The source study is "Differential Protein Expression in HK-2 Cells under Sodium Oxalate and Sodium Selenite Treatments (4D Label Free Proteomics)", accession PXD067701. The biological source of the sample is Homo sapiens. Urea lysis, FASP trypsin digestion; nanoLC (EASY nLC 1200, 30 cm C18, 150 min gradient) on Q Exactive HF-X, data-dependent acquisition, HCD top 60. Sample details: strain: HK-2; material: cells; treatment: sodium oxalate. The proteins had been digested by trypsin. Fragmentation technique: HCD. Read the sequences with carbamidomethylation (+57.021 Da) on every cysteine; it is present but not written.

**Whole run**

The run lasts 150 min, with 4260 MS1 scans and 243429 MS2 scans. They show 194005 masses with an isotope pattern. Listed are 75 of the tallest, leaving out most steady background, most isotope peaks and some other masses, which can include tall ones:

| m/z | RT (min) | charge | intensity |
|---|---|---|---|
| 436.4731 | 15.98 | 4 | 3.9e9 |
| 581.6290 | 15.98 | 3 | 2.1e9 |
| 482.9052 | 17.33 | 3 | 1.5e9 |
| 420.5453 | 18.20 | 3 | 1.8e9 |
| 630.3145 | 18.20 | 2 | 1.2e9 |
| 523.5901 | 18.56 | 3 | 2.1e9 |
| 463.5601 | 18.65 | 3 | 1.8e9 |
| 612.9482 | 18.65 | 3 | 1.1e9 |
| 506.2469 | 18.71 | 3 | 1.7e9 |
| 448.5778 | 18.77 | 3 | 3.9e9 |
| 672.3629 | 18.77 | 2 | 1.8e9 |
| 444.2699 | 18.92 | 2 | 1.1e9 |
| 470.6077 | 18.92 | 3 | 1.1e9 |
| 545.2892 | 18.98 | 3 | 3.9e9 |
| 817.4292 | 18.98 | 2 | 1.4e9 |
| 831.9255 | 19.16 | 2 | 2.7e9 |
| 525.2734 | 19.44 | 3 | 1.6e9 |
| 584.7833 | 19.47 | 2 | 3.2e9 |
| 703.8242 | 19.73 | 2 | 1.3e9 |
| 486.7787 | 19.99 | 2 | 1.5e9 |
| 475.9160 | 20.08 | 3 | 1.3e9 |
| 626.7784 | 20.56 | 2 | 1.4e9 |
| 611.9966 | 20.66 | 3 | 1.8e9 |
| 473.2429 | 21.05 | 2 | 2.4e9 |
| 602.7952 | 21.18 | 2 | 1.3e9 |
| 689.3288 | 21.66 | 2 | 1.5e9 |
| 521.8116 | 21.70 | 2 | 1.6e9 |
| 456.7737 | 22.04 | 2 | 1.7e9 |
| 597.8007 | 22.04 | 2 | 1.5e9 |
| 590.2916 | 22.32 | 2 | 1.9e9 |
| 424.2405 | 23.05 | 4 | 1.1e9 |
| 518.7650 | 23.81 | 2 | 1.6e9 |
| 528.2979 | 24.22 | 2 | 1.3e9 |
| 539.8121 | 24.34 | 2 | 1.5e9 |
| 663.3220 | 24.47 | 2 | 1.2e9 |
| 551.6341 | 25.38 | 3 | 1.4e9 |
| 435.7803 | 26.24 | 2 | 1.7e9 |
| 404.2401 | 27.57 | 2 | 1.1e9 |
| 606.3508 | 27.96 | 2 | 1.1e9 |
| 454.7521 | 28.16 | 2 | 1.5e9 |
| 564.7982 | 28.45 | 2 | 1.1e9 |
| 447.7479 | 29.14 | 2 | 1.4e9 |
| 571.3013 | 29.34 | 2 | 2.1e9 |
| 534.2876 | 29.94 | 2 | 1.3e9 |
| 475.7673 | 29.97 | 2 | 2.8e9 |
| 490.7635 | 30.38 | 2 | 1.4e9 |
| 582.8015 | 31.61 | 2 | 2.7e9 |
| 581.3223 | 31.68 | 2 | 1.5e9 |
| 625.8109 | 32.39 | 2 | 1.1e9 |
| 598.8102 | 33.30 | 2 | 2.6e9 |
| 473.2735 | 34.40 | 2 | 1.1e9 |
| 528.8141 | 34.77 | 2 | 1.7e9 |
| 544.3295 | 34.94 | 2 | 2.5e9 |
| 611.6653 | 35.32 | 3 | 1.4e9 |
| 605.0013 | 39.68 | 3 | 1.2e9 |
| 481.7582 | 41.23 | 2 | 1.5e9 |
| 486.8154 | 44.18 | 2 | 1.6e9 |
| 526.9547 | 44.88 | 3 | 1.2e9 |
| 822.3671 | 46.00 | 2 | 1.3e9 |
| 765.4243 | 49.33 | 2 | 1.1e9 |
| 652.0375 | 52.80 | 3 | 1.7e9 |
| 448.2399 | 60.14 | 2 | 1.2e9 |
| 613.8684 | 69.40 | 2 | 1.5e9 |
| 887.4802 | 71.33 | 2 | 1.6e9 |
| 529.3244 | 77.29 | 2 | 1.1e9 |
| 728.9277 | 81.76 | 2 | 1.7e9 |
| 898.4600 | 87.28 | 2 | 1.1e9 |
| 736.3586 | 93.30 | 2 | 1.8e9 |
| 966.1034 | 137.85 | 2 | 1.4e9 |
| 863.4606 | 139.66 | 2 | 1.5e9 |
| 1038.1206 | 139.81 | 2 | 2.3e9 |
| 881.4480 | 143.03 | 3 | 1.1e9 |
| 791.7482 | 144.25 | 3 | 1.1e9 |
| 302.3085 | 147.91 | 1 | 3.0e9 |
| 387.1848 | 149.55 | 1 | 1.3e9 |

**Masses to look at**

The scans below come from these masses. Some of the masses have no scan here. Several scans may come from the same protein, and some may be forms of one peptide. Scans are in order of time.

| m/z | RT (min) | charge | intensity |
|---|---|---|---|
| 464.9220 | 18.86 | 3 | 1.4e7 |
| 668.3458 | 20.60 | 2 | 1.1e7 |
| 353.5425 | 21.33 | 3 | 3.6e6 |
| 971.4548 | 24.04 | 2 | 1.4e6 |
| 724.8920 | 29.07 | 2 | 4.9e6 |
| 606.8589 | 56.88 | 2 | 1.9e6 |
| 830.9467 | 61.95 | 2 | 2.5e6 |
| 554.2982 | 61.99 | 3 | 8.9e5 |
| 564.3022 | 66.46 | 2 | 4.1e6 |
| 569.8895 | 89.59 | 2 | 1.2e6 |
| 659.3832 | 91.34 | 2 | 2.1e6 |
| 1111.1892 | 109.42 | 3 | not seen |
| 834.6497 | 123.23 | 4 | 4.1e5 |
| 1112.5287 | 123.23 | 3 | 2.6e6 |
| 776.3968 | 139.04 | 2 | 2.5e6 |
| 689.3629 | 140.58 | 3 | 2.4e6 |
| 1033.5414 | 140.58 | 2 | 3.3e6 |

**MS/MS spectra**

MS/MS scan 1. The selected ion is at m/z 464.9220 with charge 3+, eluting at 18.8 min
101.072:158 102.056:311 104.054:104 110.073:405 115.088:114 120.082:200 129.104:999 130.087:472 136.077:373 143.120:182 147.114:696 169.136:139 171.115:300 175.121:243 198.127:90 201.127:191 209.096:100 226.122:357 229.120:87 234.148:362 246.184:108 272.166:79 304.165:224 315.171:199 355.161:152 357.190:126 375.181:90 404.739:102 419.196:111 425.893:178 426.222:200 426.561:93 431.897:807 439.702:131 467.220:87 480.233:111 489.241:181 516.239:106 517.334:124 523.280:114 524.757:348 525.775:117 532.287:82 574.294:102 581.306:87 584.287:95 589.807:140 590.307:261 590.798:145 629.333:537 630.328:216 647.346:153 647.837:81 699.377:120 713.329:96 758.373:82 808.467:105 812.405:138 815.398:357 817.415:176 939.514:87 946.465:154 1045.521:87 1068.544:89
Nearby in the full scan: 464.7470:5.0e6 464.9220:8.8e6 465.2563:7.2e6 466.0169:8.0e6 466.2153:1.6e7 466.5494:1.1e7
Interpretation: VPQEMGPHTVAVK, 99%
From: Filamin-C (FLNC, Q14315)
What each peak is: 101.072 = imm(Q) | 102.056 = imm(E) | 104.054 = imm(M) | 110.073 = imm(H) | 129.104 = y1-H2O | 130.087 = y1-NH3 | 147.114 = y1 | 169.136 = a2 | 246.184 = y2 | 355.161 = int PQE | 404.739 = y8++ | 431.897 = y12+++ | 480.233 = b9-H2O++ | 517.334 = y5 | 525.775 = y10-H2O++ | 589.807 = y11-H2O++ | 647.346 = y12++ | 808.467 = y8 | 939.514 = y9 | 1068.544 = y10

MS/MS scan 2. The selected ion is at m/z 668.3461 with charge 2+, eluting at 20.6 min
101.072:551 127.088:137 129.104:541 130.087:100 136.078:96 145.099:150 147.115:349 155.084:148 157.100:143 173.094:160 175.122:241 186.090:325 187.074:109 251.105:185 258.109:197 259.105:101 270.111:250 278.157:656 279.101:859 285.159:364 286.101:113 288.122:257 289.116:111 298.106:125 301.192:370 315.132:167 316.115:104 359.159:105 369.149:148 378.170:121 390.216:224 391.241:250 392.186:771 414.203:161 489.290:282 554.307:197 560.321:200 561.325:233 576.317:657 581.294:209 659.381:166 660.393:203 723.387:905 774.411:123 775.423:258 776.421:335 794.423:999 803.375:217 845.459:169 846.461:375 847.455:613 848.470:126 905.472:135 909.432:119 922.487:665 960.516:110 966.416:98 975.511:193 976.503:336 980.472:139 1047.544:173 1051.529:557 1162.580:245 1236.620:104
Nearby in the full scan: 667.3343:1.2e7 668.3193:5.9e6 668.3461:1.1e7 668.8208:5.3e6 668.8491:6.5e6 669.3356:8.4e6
Interpretation: VGQEQAFSVNTR, 99%
From: Filamin-C (FLNC, Q14315)
What each peak is: 101.072 = imm(Q) | 129.104 = a2 | 157.100 = b2 | 175.122 = y1 | 285.159 = b3 | 315.132 = int GQE | 390.216 = y3 | 414.203 = b4 | 489.290 = y4 | 576.317 = y5 | 581.294 = y10-H2O++ | 723.387 = y6 | 776.421 = y7-H2O | 794.423 = y7 | 922.487 = y8 | 1051.529 = y9 | 1236.620 = y11

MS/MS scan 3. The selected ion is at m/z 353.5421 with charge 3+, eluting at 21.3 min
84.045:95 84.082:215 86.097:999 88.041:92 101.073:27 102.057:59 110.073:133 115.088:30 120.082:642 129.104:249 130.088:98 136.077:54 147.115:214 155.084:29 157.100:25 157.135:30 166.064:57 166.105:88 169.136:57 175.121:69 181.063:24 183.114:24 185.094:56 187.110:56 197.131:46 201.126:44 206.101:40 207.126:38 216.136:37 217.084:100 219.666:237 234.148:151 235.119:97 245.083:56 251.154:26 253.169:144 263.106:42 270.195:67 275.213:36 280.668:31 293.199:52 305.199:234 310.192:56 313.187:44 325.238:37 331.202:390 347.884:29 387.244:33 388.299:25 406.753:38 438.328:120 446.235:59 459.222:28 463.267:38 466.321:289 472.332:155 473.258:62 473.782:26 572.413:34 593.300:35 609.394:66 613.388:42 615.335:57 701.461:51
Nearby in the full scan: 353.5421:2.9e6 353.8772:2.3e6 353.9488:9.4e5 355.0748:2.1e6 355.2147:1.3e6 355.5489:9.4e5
Interpretation: IRPVFDPSK, 99%
From: Filamin-C (FLNC, Q14315)
What each peak is: 84.082 = imm(K-NH3) | 86.097 = imm(L/I) | 88.041 = imm(D) | 120.082 = imm(F) | 129.104 = y1-H2O | 130.088 = y1-NH3 | 147.115 = y1 | 157.100 = y3-H2O++ | 166.105 = y3++ | 169.136 = int PV-CO | 175.121 = b3-H2O++ | 185.094 = int PS | 197.131 = int PV | 216.136 = y2-H2O | 234.148 = y2 | 253.169 = b2-NH3 | 263.106 = int FD | 270.195 = b2 | 313.187 = y3-H2O | 331.202 = y3 | 446.235 = y4 | 466.321 = b4 | 473.258 = y8++ | 593.300 = y5 | 613.388 = b5

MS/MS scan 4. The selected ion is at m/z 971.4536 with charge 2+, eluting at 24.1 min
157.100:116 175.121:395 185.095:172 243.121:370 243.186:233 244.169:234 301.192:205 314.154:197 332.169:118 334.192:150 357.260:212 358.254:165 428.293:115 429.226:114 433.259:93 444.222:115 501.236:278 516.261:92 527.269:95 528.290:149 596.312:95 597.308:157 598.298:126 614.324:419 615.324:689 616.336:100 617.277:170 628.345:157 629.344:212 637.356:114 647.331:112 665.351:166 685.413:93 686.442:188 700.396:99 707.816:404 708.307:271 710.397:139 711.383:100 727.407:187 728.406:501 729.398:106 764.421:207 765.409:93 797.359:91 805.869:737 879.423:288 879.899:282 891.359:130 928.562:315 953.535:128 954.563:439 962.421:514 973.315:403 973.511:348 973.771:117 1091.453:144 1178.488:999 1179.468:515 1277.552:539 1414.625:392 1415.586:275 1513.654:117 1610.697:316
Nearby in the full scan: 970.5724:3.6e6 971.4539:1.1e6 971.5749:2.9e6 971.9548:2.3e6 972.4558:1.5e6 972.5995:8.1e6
Interpretation: SPFPVHVSEACNPNACR, 99%
From: Filamin-C (FLNC, Q14315)
What each peak is: 157.100 = a2 | 175.121 = y1 | 185.095 = b2 | 314.154 = b3-H2O | 332.169 = b3 | 334.192 = int PVH | 429.226 = b4 | 433.259 = int PVHV | 528.290 = b5 | 617.277 = y5 | 637.356 = a6 | 647.331 = b6-H2O | 665.351 = b6 | 707.816 = y12++ | 764.421 = b7 | 797.359 = y14-NH3++ | 805.869 = y14++ | 879.423 = y15++ | 891.359 = y7 | 962.421 = parent-H2O++ | 1091.453 = y9 | 1178.488 = y10 | 1277.552 = y11 | 1414.625 = y12 | 1513.654 = y13 | 1610.697 = y14

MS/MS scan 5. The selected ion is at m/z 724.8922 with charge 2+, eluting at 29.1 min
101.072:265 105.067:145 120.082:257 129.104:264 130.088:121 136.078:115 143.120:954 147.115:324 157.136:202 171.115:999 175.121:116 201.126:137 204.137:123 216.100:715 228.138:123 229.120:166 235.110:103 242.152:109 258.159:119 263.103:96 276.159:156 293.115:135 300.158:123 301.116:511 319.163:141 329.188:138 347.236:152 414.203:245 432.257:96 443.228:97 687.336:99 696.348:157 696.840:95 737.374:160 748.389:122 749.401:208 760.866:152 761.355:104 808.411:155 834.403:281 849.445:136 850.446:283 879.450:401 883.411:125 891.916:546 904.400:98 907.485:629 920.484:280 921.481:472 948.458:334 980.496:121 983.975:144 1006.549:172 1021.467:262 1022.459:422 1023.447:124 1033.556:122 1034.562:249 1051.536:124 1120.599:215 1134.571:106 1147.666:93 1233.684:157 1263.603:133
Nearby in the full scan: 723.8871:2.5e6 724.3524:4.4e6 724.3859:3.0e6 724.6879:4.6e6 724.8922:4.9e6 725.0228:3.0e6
Interpretation: SQLNVGTSTDVSLK, 99%
From: Filamin-C (FLNC, Q14315)
What each peak is: 101.072 = imm(Q) | 129.104 = y1-H2O | 130.088 = y1-NH3 | 147.115 = y1 | 216.100 = b2 | 329.188 = b3 | 347.236 = y3 | 443.228 = b4 | 749.401 = y7 | 850.446 = y8 | 907.485 = y9 | 1006.549 = y10 | 1120.599 = y11 | 1233.684 = y12

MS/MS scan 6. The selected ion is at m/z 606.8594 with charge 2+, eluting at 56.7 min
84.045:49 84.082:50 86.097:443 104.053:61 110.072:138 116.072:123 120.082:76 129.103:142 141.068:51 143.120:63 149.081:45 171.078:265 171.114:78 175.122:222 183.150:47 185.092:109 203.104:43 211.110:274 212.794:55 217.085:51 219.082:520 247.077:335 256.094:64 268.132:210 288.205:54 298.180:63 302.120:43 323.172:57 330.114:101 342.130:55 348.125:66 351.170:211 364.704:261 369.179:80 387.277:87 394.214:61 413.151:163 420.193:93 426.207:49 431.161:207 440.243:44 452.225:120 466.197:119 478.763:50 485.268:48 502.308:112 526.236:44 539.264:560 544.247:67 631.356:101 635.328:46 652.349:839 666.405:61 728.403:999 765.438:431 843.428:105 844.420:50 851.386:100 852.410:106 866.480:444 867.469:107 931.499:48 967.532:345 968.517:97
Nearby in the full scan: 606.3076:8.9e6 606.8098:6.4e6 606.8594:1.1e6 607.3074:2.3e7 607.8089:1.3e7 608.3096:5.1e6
Interpretation: unknown

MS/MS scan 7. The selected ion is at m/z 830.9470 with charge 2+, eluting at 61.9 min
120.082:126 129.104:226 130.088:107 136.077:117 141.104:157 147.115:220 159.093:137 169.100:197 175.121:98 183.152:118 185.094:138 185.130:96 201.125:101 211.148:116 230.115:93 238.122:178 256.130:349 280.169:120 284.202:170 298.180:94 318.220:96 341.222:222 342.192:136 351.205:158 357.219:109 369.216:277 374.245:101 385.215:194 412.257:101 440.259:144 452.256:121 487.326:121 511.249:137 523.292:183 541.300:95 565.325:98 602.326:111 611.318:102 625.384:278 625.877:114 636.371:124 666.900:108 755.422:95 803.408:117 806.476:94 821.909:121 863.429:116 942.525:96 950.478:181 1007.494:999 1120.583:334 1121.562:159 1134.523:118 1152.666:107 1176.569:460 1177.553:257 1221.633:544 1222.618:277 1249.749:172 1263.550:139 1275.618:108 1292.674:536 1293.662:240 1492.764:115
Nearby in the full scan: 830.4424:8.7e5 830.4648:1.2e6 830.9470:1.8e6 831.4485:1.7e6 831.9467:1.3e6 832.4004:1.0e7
Interpretation: APSIATIGSTCDLNLK, 99%
From: Filamin-C (FLNC, Q14315)
What each peak is: 129.104 = y1-H2O | 130.088 = y1-NH3 | 141.104 = a2 | 147.115 = y1 | 169.100 = b2 | 185.094 = int PS | 185.130 = int IA | 201.125 = int SI | 238.122 = b3-H2O | 256.130 = b3 | 280.169 = int PSI-H2O | 298.180 = int PSI | 341.222 = a4 | 351.205 = b4-H2O | 357.219 = y3-NH3 | 369.216 = b4 | 374.245 = y3 | 412.257 = a5 | 440.259 = b5 | 487.326 = y4 | 523.292 = b6-H2O | 541.300 = b6 | 611.318 = y11++ | 636.371 = b7-H2O | 863.429 = y7 | 950.478 = y8 | 1007.494 = y9 | 1120.583 = y10 | 1221.633 = y11 | 1275.618 = y12-NH3 | 1292.674 = y12 | 1492.764 = y14

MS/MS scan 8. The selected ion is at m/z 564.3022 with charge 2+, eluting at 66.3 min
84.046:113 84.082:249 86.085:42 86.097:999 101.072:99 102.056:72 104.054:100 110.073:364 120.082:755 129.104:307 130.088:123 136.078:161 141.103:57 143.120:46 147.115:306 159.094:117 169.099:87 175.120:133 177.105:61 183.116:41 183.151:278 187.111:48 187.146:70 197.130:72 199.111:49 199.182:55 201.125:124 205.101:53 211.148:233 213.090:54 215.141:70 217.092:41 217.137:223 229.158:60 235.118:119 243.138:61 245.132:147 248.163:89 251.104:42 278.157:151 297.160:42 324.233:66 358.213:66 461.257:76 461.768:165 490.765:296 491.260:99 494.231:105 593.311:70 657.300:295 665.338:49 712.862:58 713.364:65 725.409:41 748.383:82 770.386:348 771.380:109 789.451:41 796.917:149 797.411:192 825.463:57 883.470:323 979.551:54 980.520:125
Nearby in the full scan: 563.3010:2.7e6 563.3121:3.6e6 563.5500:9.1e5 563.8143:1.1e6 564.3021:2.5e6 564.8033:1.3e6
Interpretation: FPLIYSEMK, 99%
From: Squalene monooxygenase (SQLE, Q14534)
What each peak is: 84.046 = imm(E-H2O) | 84.082 = imm(K-NH3) | 86.097 = imm(L/I) | 102.056 = imm(E) | 104.054 = imm(M) | 120.082 = imm(F) | 129.104 = y1-H2O | 130.088 = y1-NH3 | 136.078 = imm(Y) | 147.115 = y1 | 183.151 = int PL-CO | 211.148 = int PL | 217.137 = a2 | 245.132 = b2 | 251.104 = int YS | 278.157 = y2 | 324.233 = int PLI | 358.213 = b3 | 490.765 = y8++ | 494.231 = y4 | 657.300 = y5 | 770.386 = y6 | 883.470 = y7 | 980.520 = y8

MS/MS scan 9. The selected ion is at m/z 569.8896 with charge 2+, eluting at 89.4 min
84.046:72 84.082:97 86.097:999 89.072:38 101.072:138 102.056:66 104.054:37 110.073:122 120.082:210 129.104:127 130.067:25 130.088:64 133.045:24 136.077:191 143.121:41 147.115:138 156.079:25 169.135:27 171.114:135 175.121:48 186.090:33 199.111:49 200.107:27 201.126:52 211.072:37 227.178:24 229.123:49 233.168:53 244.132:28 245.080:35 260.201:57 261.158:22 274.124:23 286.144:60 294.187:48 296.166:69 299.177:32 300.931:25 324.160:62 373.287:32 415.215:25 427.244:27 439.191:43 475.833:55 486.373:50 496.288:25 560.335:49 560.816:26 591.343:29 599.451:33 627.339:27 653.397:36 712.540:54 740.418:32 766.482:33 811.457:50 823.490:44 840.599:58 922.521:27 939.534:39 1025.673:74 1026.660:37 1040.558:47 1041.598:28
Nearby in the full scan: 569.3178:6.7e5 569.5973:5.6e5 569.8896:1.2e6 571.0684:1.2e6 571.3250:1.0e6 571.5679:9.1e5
Interpretation: IGQQLILIIK, 99%
From: Condensin complex subunit 3 (NCAPG, Q9BPX3)
What each peak is: 84.046 = imm(Q-NH3) | 84.082 = imm(K-NH3) | 86.097 = imm(L/I) | 101.072 = imm(Q) | 129.104 = y1-H2O | 130.088 = y1-NH3 | 143.121 = a2 | 147.115 = y1 | 171.114 = b2 | 186.090 = int GQ | 227.178 = int LI | 260.201 = y2 | 299.177 = b3 | 373.287 = y3 | 486.373 = y4 | 599.451 = y5 | 653.397 = b6 | 712.540 = y6 | 766.482 = b7 | 840.599 = y7 | 1025.673 = y9

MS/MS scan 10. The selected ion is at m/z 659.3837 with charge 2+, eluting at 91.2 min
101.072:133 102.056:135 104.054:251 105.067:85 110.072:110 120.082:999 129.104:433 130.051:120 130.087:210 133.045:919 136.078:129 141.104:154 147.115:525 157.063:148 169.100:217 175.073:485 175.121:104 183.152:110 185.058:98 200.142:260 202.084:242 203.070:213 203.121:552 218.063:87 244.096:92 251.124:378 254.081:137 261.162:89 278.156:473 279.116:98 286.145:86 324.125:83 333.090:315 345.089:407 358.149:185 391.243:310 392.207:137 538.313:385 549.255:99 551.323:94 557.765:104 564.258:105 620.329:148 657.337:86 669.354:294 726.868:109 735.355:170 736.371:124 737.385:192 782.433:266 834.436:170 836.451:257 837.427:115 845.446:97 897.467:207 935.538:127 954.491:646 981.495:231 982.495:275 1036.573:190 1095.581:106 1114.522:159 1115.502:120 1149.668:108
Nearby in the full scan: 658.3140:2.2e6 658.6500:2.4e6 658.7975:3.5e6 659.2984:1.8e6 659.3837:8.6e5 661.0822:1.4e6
Interpretation: APLTVVADGLFSK, 99%
From: Squalene monooxygenase (SQLE, Q14534)
What each peak is: 120.082 = imm(F) | 129.104 = y1-H2O | 130.087 = y1-NH3 | 141.104 = a2 | 147.115 = y1 | 169.100 = b2 | 244.096 = int ADG | 286.145 = int VAD | 551.323 = y5 | 737.385 = y7 | 836.451 = y8 | 935.538 = y9 | 1036.573 = y10 | 1149.668 = y11

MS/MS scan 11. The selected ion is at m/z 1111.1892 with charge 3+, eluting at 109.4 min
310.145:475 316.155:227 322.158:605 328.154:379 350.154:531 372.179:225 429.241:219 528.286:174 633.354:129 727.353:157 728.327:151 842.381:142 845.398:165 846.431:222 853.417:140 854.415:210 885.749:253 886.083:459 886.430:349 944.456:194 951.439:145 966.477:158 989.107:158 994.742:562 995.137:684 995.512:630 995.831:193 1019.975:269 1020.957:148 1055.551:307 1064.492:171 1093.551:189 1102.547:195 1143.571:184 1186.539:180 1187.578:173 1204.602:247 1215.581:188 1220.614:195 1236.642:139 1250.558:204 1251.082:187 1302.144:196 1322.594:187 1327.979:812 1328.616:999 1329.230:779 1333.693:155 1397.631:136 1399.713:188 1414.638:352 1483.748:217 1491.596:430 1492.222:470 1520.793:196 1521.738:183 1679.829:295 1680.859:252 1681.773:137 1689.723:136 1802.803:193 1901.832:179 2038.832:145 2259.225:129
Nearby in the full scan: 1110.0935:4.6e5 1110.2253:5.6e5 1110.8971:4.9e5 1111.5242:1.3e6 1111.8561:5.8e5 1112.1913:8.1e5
Interpretation: YWPTEPGEYAVHVICDDEDIRDSPFIAH, 90%
From: Filamin-C (FLNC, Q14315)
What each peak is: 322.158 = a2 | 350.154 = b2 | 528.286 = y9++ | 951.439 = y16++ | 1019.975 = y17++ | 1055.551 = y9 | 1186.539 = y20++ | 1251.082 = y21++ | 1322.594 = b22-NH3++ | 1397.631 = y12-NH3 | 1414.638 = y12 | 1689.723 = y14 | 1802.803 = b15

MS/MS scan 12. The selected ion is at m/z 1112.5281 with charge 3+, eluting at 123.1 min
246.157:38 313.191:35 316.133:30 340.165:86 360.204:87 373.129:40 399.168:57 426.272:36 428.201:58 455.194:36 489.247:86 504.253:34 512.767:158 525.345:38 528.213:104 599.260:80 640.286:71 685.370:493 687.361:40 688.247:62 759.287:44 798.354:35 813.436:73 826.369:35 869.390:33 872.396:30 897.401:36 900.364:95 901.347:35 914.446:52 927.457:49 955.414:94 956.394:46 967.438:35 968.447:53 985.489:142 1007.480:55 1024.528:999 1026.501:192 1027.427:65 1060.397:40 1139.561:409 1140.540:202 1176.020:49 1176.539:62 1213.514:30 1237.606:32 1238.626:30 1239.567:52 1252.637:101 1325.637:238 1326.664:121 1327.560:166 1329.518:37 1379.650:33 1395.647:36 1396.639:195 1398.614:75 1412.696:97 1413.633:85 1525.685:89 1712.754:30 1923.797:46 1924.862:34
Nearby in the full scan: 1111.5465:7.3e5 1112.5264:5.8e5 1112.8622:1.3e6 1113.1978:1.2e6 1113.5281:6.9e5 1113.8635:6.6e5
Interpretation: ALGALVDNCAPGLCPDWEAWDPNQPVENAR, 99%
From: Filamin-C (FLNC, Q14315)
What each peak is: 246.157 = y2 | 313.191 = b4 | 316.133 = int WE | 340.165 = int PNQ | 360.204 = y3 | 399.168 = int PDW | 426.272 = b5 | 428.201 = int PGLC | 455.194 = int DPNQ | 489.247 = y4 | 504.253 = y9-NH3++ | 512.767 = y9++ | 525.345 = b6 | 528.213 = int PDWE | 640.286 = int PGLCPD | 685.370 = y6 | 813.436 = y7 | 914.446 = b9 | 927.457 = y8 | 968.447 = b10-NH3 | 985.489 = b10 | 1007.480 = y9-NH3 | 1024.528 = y9 | 1139.561 = b12 | 1176.020 = y20++ | 1252.637 = b13 | 1325.637 = y11 | 1379.650 = y12-NH3 | 1395.647 = b14-NH3 | 1412.696 = b14

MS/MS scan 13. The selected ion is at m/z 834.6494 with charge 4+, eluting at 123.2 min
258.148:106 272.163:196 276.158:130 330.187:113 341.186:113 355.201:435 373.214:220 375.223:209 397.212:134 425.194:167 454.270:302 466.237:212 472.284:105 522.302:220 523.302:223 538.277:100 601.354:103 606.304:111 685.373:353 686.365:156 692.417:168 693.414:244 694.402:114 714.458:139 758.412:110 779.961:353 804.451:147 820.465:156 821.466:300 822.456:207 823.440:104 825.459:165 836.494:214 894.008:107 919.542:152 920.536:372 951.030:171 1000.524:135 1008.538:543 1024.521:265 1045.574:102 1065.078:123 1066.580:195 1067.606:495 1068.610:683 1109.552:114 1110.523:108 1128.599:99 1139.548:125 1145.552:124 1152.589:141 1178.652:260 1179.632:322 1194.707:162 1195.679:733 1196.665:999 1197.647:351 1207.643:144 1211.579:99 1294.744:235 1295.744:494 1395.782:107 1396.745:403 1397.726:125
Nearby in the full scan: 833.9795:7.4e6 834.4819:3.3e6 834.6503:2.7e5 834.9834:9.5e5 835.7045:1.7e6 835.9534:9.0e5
The same neutral mass as scan 12, at another charge and at about the same time. Recurring here: scan 12's b12, y6 and y9.
Interpretation: ALGALVDNCAPGLCPDWEAWDPNQPVENAR, 60%; or none of these, 40%
From: Filamin-C (FLNC, Q14315), if the peptide is right
What each peak is: 685.373 = y6 | 1024.521 = y9 | 1139.548 = b12

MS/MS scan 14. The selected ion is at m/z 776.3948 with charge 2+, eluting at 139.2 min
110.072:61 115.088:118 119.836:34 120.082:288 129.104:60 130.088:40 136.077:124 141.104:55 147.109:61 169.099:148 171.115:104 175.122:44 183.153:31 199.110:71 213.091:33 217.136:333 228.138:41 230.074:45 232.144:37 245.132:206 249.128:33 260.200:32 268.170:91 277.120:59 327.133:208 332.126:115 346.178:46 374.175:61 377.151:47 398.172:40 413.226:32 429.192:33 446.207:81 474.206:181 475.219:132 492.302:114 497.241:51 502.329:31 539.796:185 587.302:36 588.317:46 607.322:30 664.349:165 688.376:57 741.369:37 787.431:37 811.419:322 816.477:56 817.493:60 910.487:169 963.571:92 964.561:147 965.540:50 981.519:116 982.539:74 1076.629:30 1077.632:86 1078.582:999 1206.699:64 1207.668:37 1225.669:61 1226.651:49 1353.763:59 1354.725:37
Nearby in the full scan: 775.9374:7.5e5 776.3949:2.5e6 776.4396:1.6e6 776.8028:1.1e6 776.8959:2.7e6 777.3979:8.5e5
Interpretation: GGDPFPAVFGDFLGR, 99%
From: Filamin-C (FLNC, Q14315)
What each peak is: 120.082 = imm(F) | 141.104 = int PA-CO | 169.099 = int PA | 171.115 = int AV | 175.122 = y1 | 213.091 = int DP | 217.136 = int PF-CO | 230.074 = b3 | 232.144 = y2 | 245.132 = int PF | 268.170 = int PAV | 327.133 = b4 | 413.226 = int PFPA | 446.207 = a5 | 474.206 = b5 | 492.302 = y4 | 539.796 = y10++ | 607.322 = y5 | 664.349 = y6 | 741.369 = b8 | 811.419 = y7 | 910.487 = y8 | 981.519 = y9 | 1078.582 = y10 | 1225.669 = y11

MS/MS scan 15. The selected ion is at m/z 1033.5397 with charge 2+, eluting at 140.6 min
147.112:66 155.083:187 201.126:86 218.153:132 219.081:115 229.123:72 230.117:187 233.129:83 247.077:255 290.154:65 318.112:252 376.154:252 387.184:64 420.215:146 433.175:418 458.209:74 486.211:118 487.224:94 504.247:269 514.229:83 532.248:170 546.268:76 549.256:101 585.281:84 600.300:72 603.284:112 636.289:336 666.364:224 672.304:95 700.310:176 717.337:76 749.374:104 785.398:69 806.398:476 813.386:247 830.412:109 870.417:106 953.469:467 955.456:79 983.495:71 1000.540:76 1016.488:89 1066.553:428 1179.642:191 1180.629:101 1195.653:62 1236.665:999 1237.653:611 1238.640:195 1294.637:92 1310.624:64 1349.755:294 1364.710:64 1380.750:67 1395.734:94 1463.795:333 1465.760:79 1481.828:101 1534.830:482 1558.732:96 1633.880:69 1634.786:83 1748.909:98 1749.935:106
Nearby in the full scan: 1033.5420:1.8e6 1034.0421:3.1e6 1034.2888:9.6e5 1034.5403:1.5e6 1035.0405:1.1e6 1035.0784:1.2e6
Interpretation: GPYDVANLGLLFGLSESDAK, 99%
From: Ribonuclease P protein subunit p30 (RPP30, P78346)
What each peak is: 147.112 = y1 | 155.083 = b2 | 201.126 = y2-NH3 | 218.153 = y2 | 290.154 = a3 | 376.154 = int PYD | 420.215 = y4 | 433.175 = b4 | 514.229 = b5-H2O | 532.248 = b5 | 549.256 = y5 | 585.281 = b6-H2O | 603.284 = b6 | 636.289 = y6 | 666.364 = y13-H2O++ | 700.310 = b7-NH3 | 717.337 = b7 | 749.374 = y7 | 806.398 = y8 | 813.386 = b8-NH3 | 830.412 = b8 | 870.417 = b9-NH3 | 953.469 = y9 | 983.495 = b10-NH3 | 1066.553 = y10 | 1179.642 = y11 | 1236.665 = y12 | 1349.755 = y13 | 1463.795 = y14 | 1534.830 = y15 | 1633.880 = y16 | 1748.909 = y17

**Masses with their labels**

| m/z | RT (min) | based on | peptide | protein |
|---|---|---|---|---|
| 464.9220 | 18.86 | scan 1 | VPQEMGPHTVAVK | FLNC |
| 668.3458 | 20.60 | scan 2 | VGQEQAFSVNTR | FLNC |
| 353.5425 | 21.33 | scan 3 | IRPVFDPSK | FLNC |
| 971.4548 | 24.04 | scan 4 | SPFPVHVSEACNPNACR | FLNC |
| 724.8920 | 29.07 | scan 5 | SQLNVGTSTDVSLK | FLNC |
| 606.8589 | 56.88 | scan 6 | not assigned | - |
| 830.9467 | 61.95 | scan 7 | APSIATIGSTCDLNLK | FLNC |
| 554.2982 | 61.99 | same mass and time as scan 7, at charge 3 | APSIATIGSTCDLNLK | FLNC |
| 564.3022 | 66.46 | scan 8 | FPLIYSEMK | SQLE |
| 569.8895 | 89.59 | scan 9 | IGQQLILIIK | NCAPG |
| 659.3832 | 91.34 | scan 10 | APLTVVADGLFSK | SQLE |
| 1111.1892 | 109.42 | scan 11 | YWPTEPGEYAVHVICDDEDIRDSPFIAH | FLNC |
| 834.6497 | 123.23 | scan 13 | ALGALVDNCAPGLCPDWEAWDPNQPVENAR (uncertain) | FLNC, if the peptide is right |
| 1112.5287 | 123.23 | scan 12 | ALGALVDNCAPGLCPDWEAWDPNQPVENAR | FLNC |
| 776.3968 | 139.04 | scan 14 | GGDPFPAVFGDFLGR | FLNC |
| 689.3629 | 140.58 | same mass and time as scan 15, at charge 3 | GPYDVANLGLLFGLSESDAK | RPP30 |
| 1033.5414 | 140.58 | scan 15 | GPYDVANLGLLFGLSESDAK | RPP30 |

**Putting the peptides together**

- Scans 1, 2, 3, 4, 5, 7, 11, 12 and 14: 9 peptides of Filamin-C (FLNC, Q14315). These scans cover residues 190-219, 462-478, 630-657, 980-991, 1149-1157, 1955-1968, 2144-2159, 2214-2228 and 2279-2291 of its 2725 residues. Scan 13 may belong here too.
- Scans 8 and 10: 2 peptides of Squalene monooxygenase (SQLE, Q14534). These scans cover residues 278-290 and 562-570 of its 574 residues.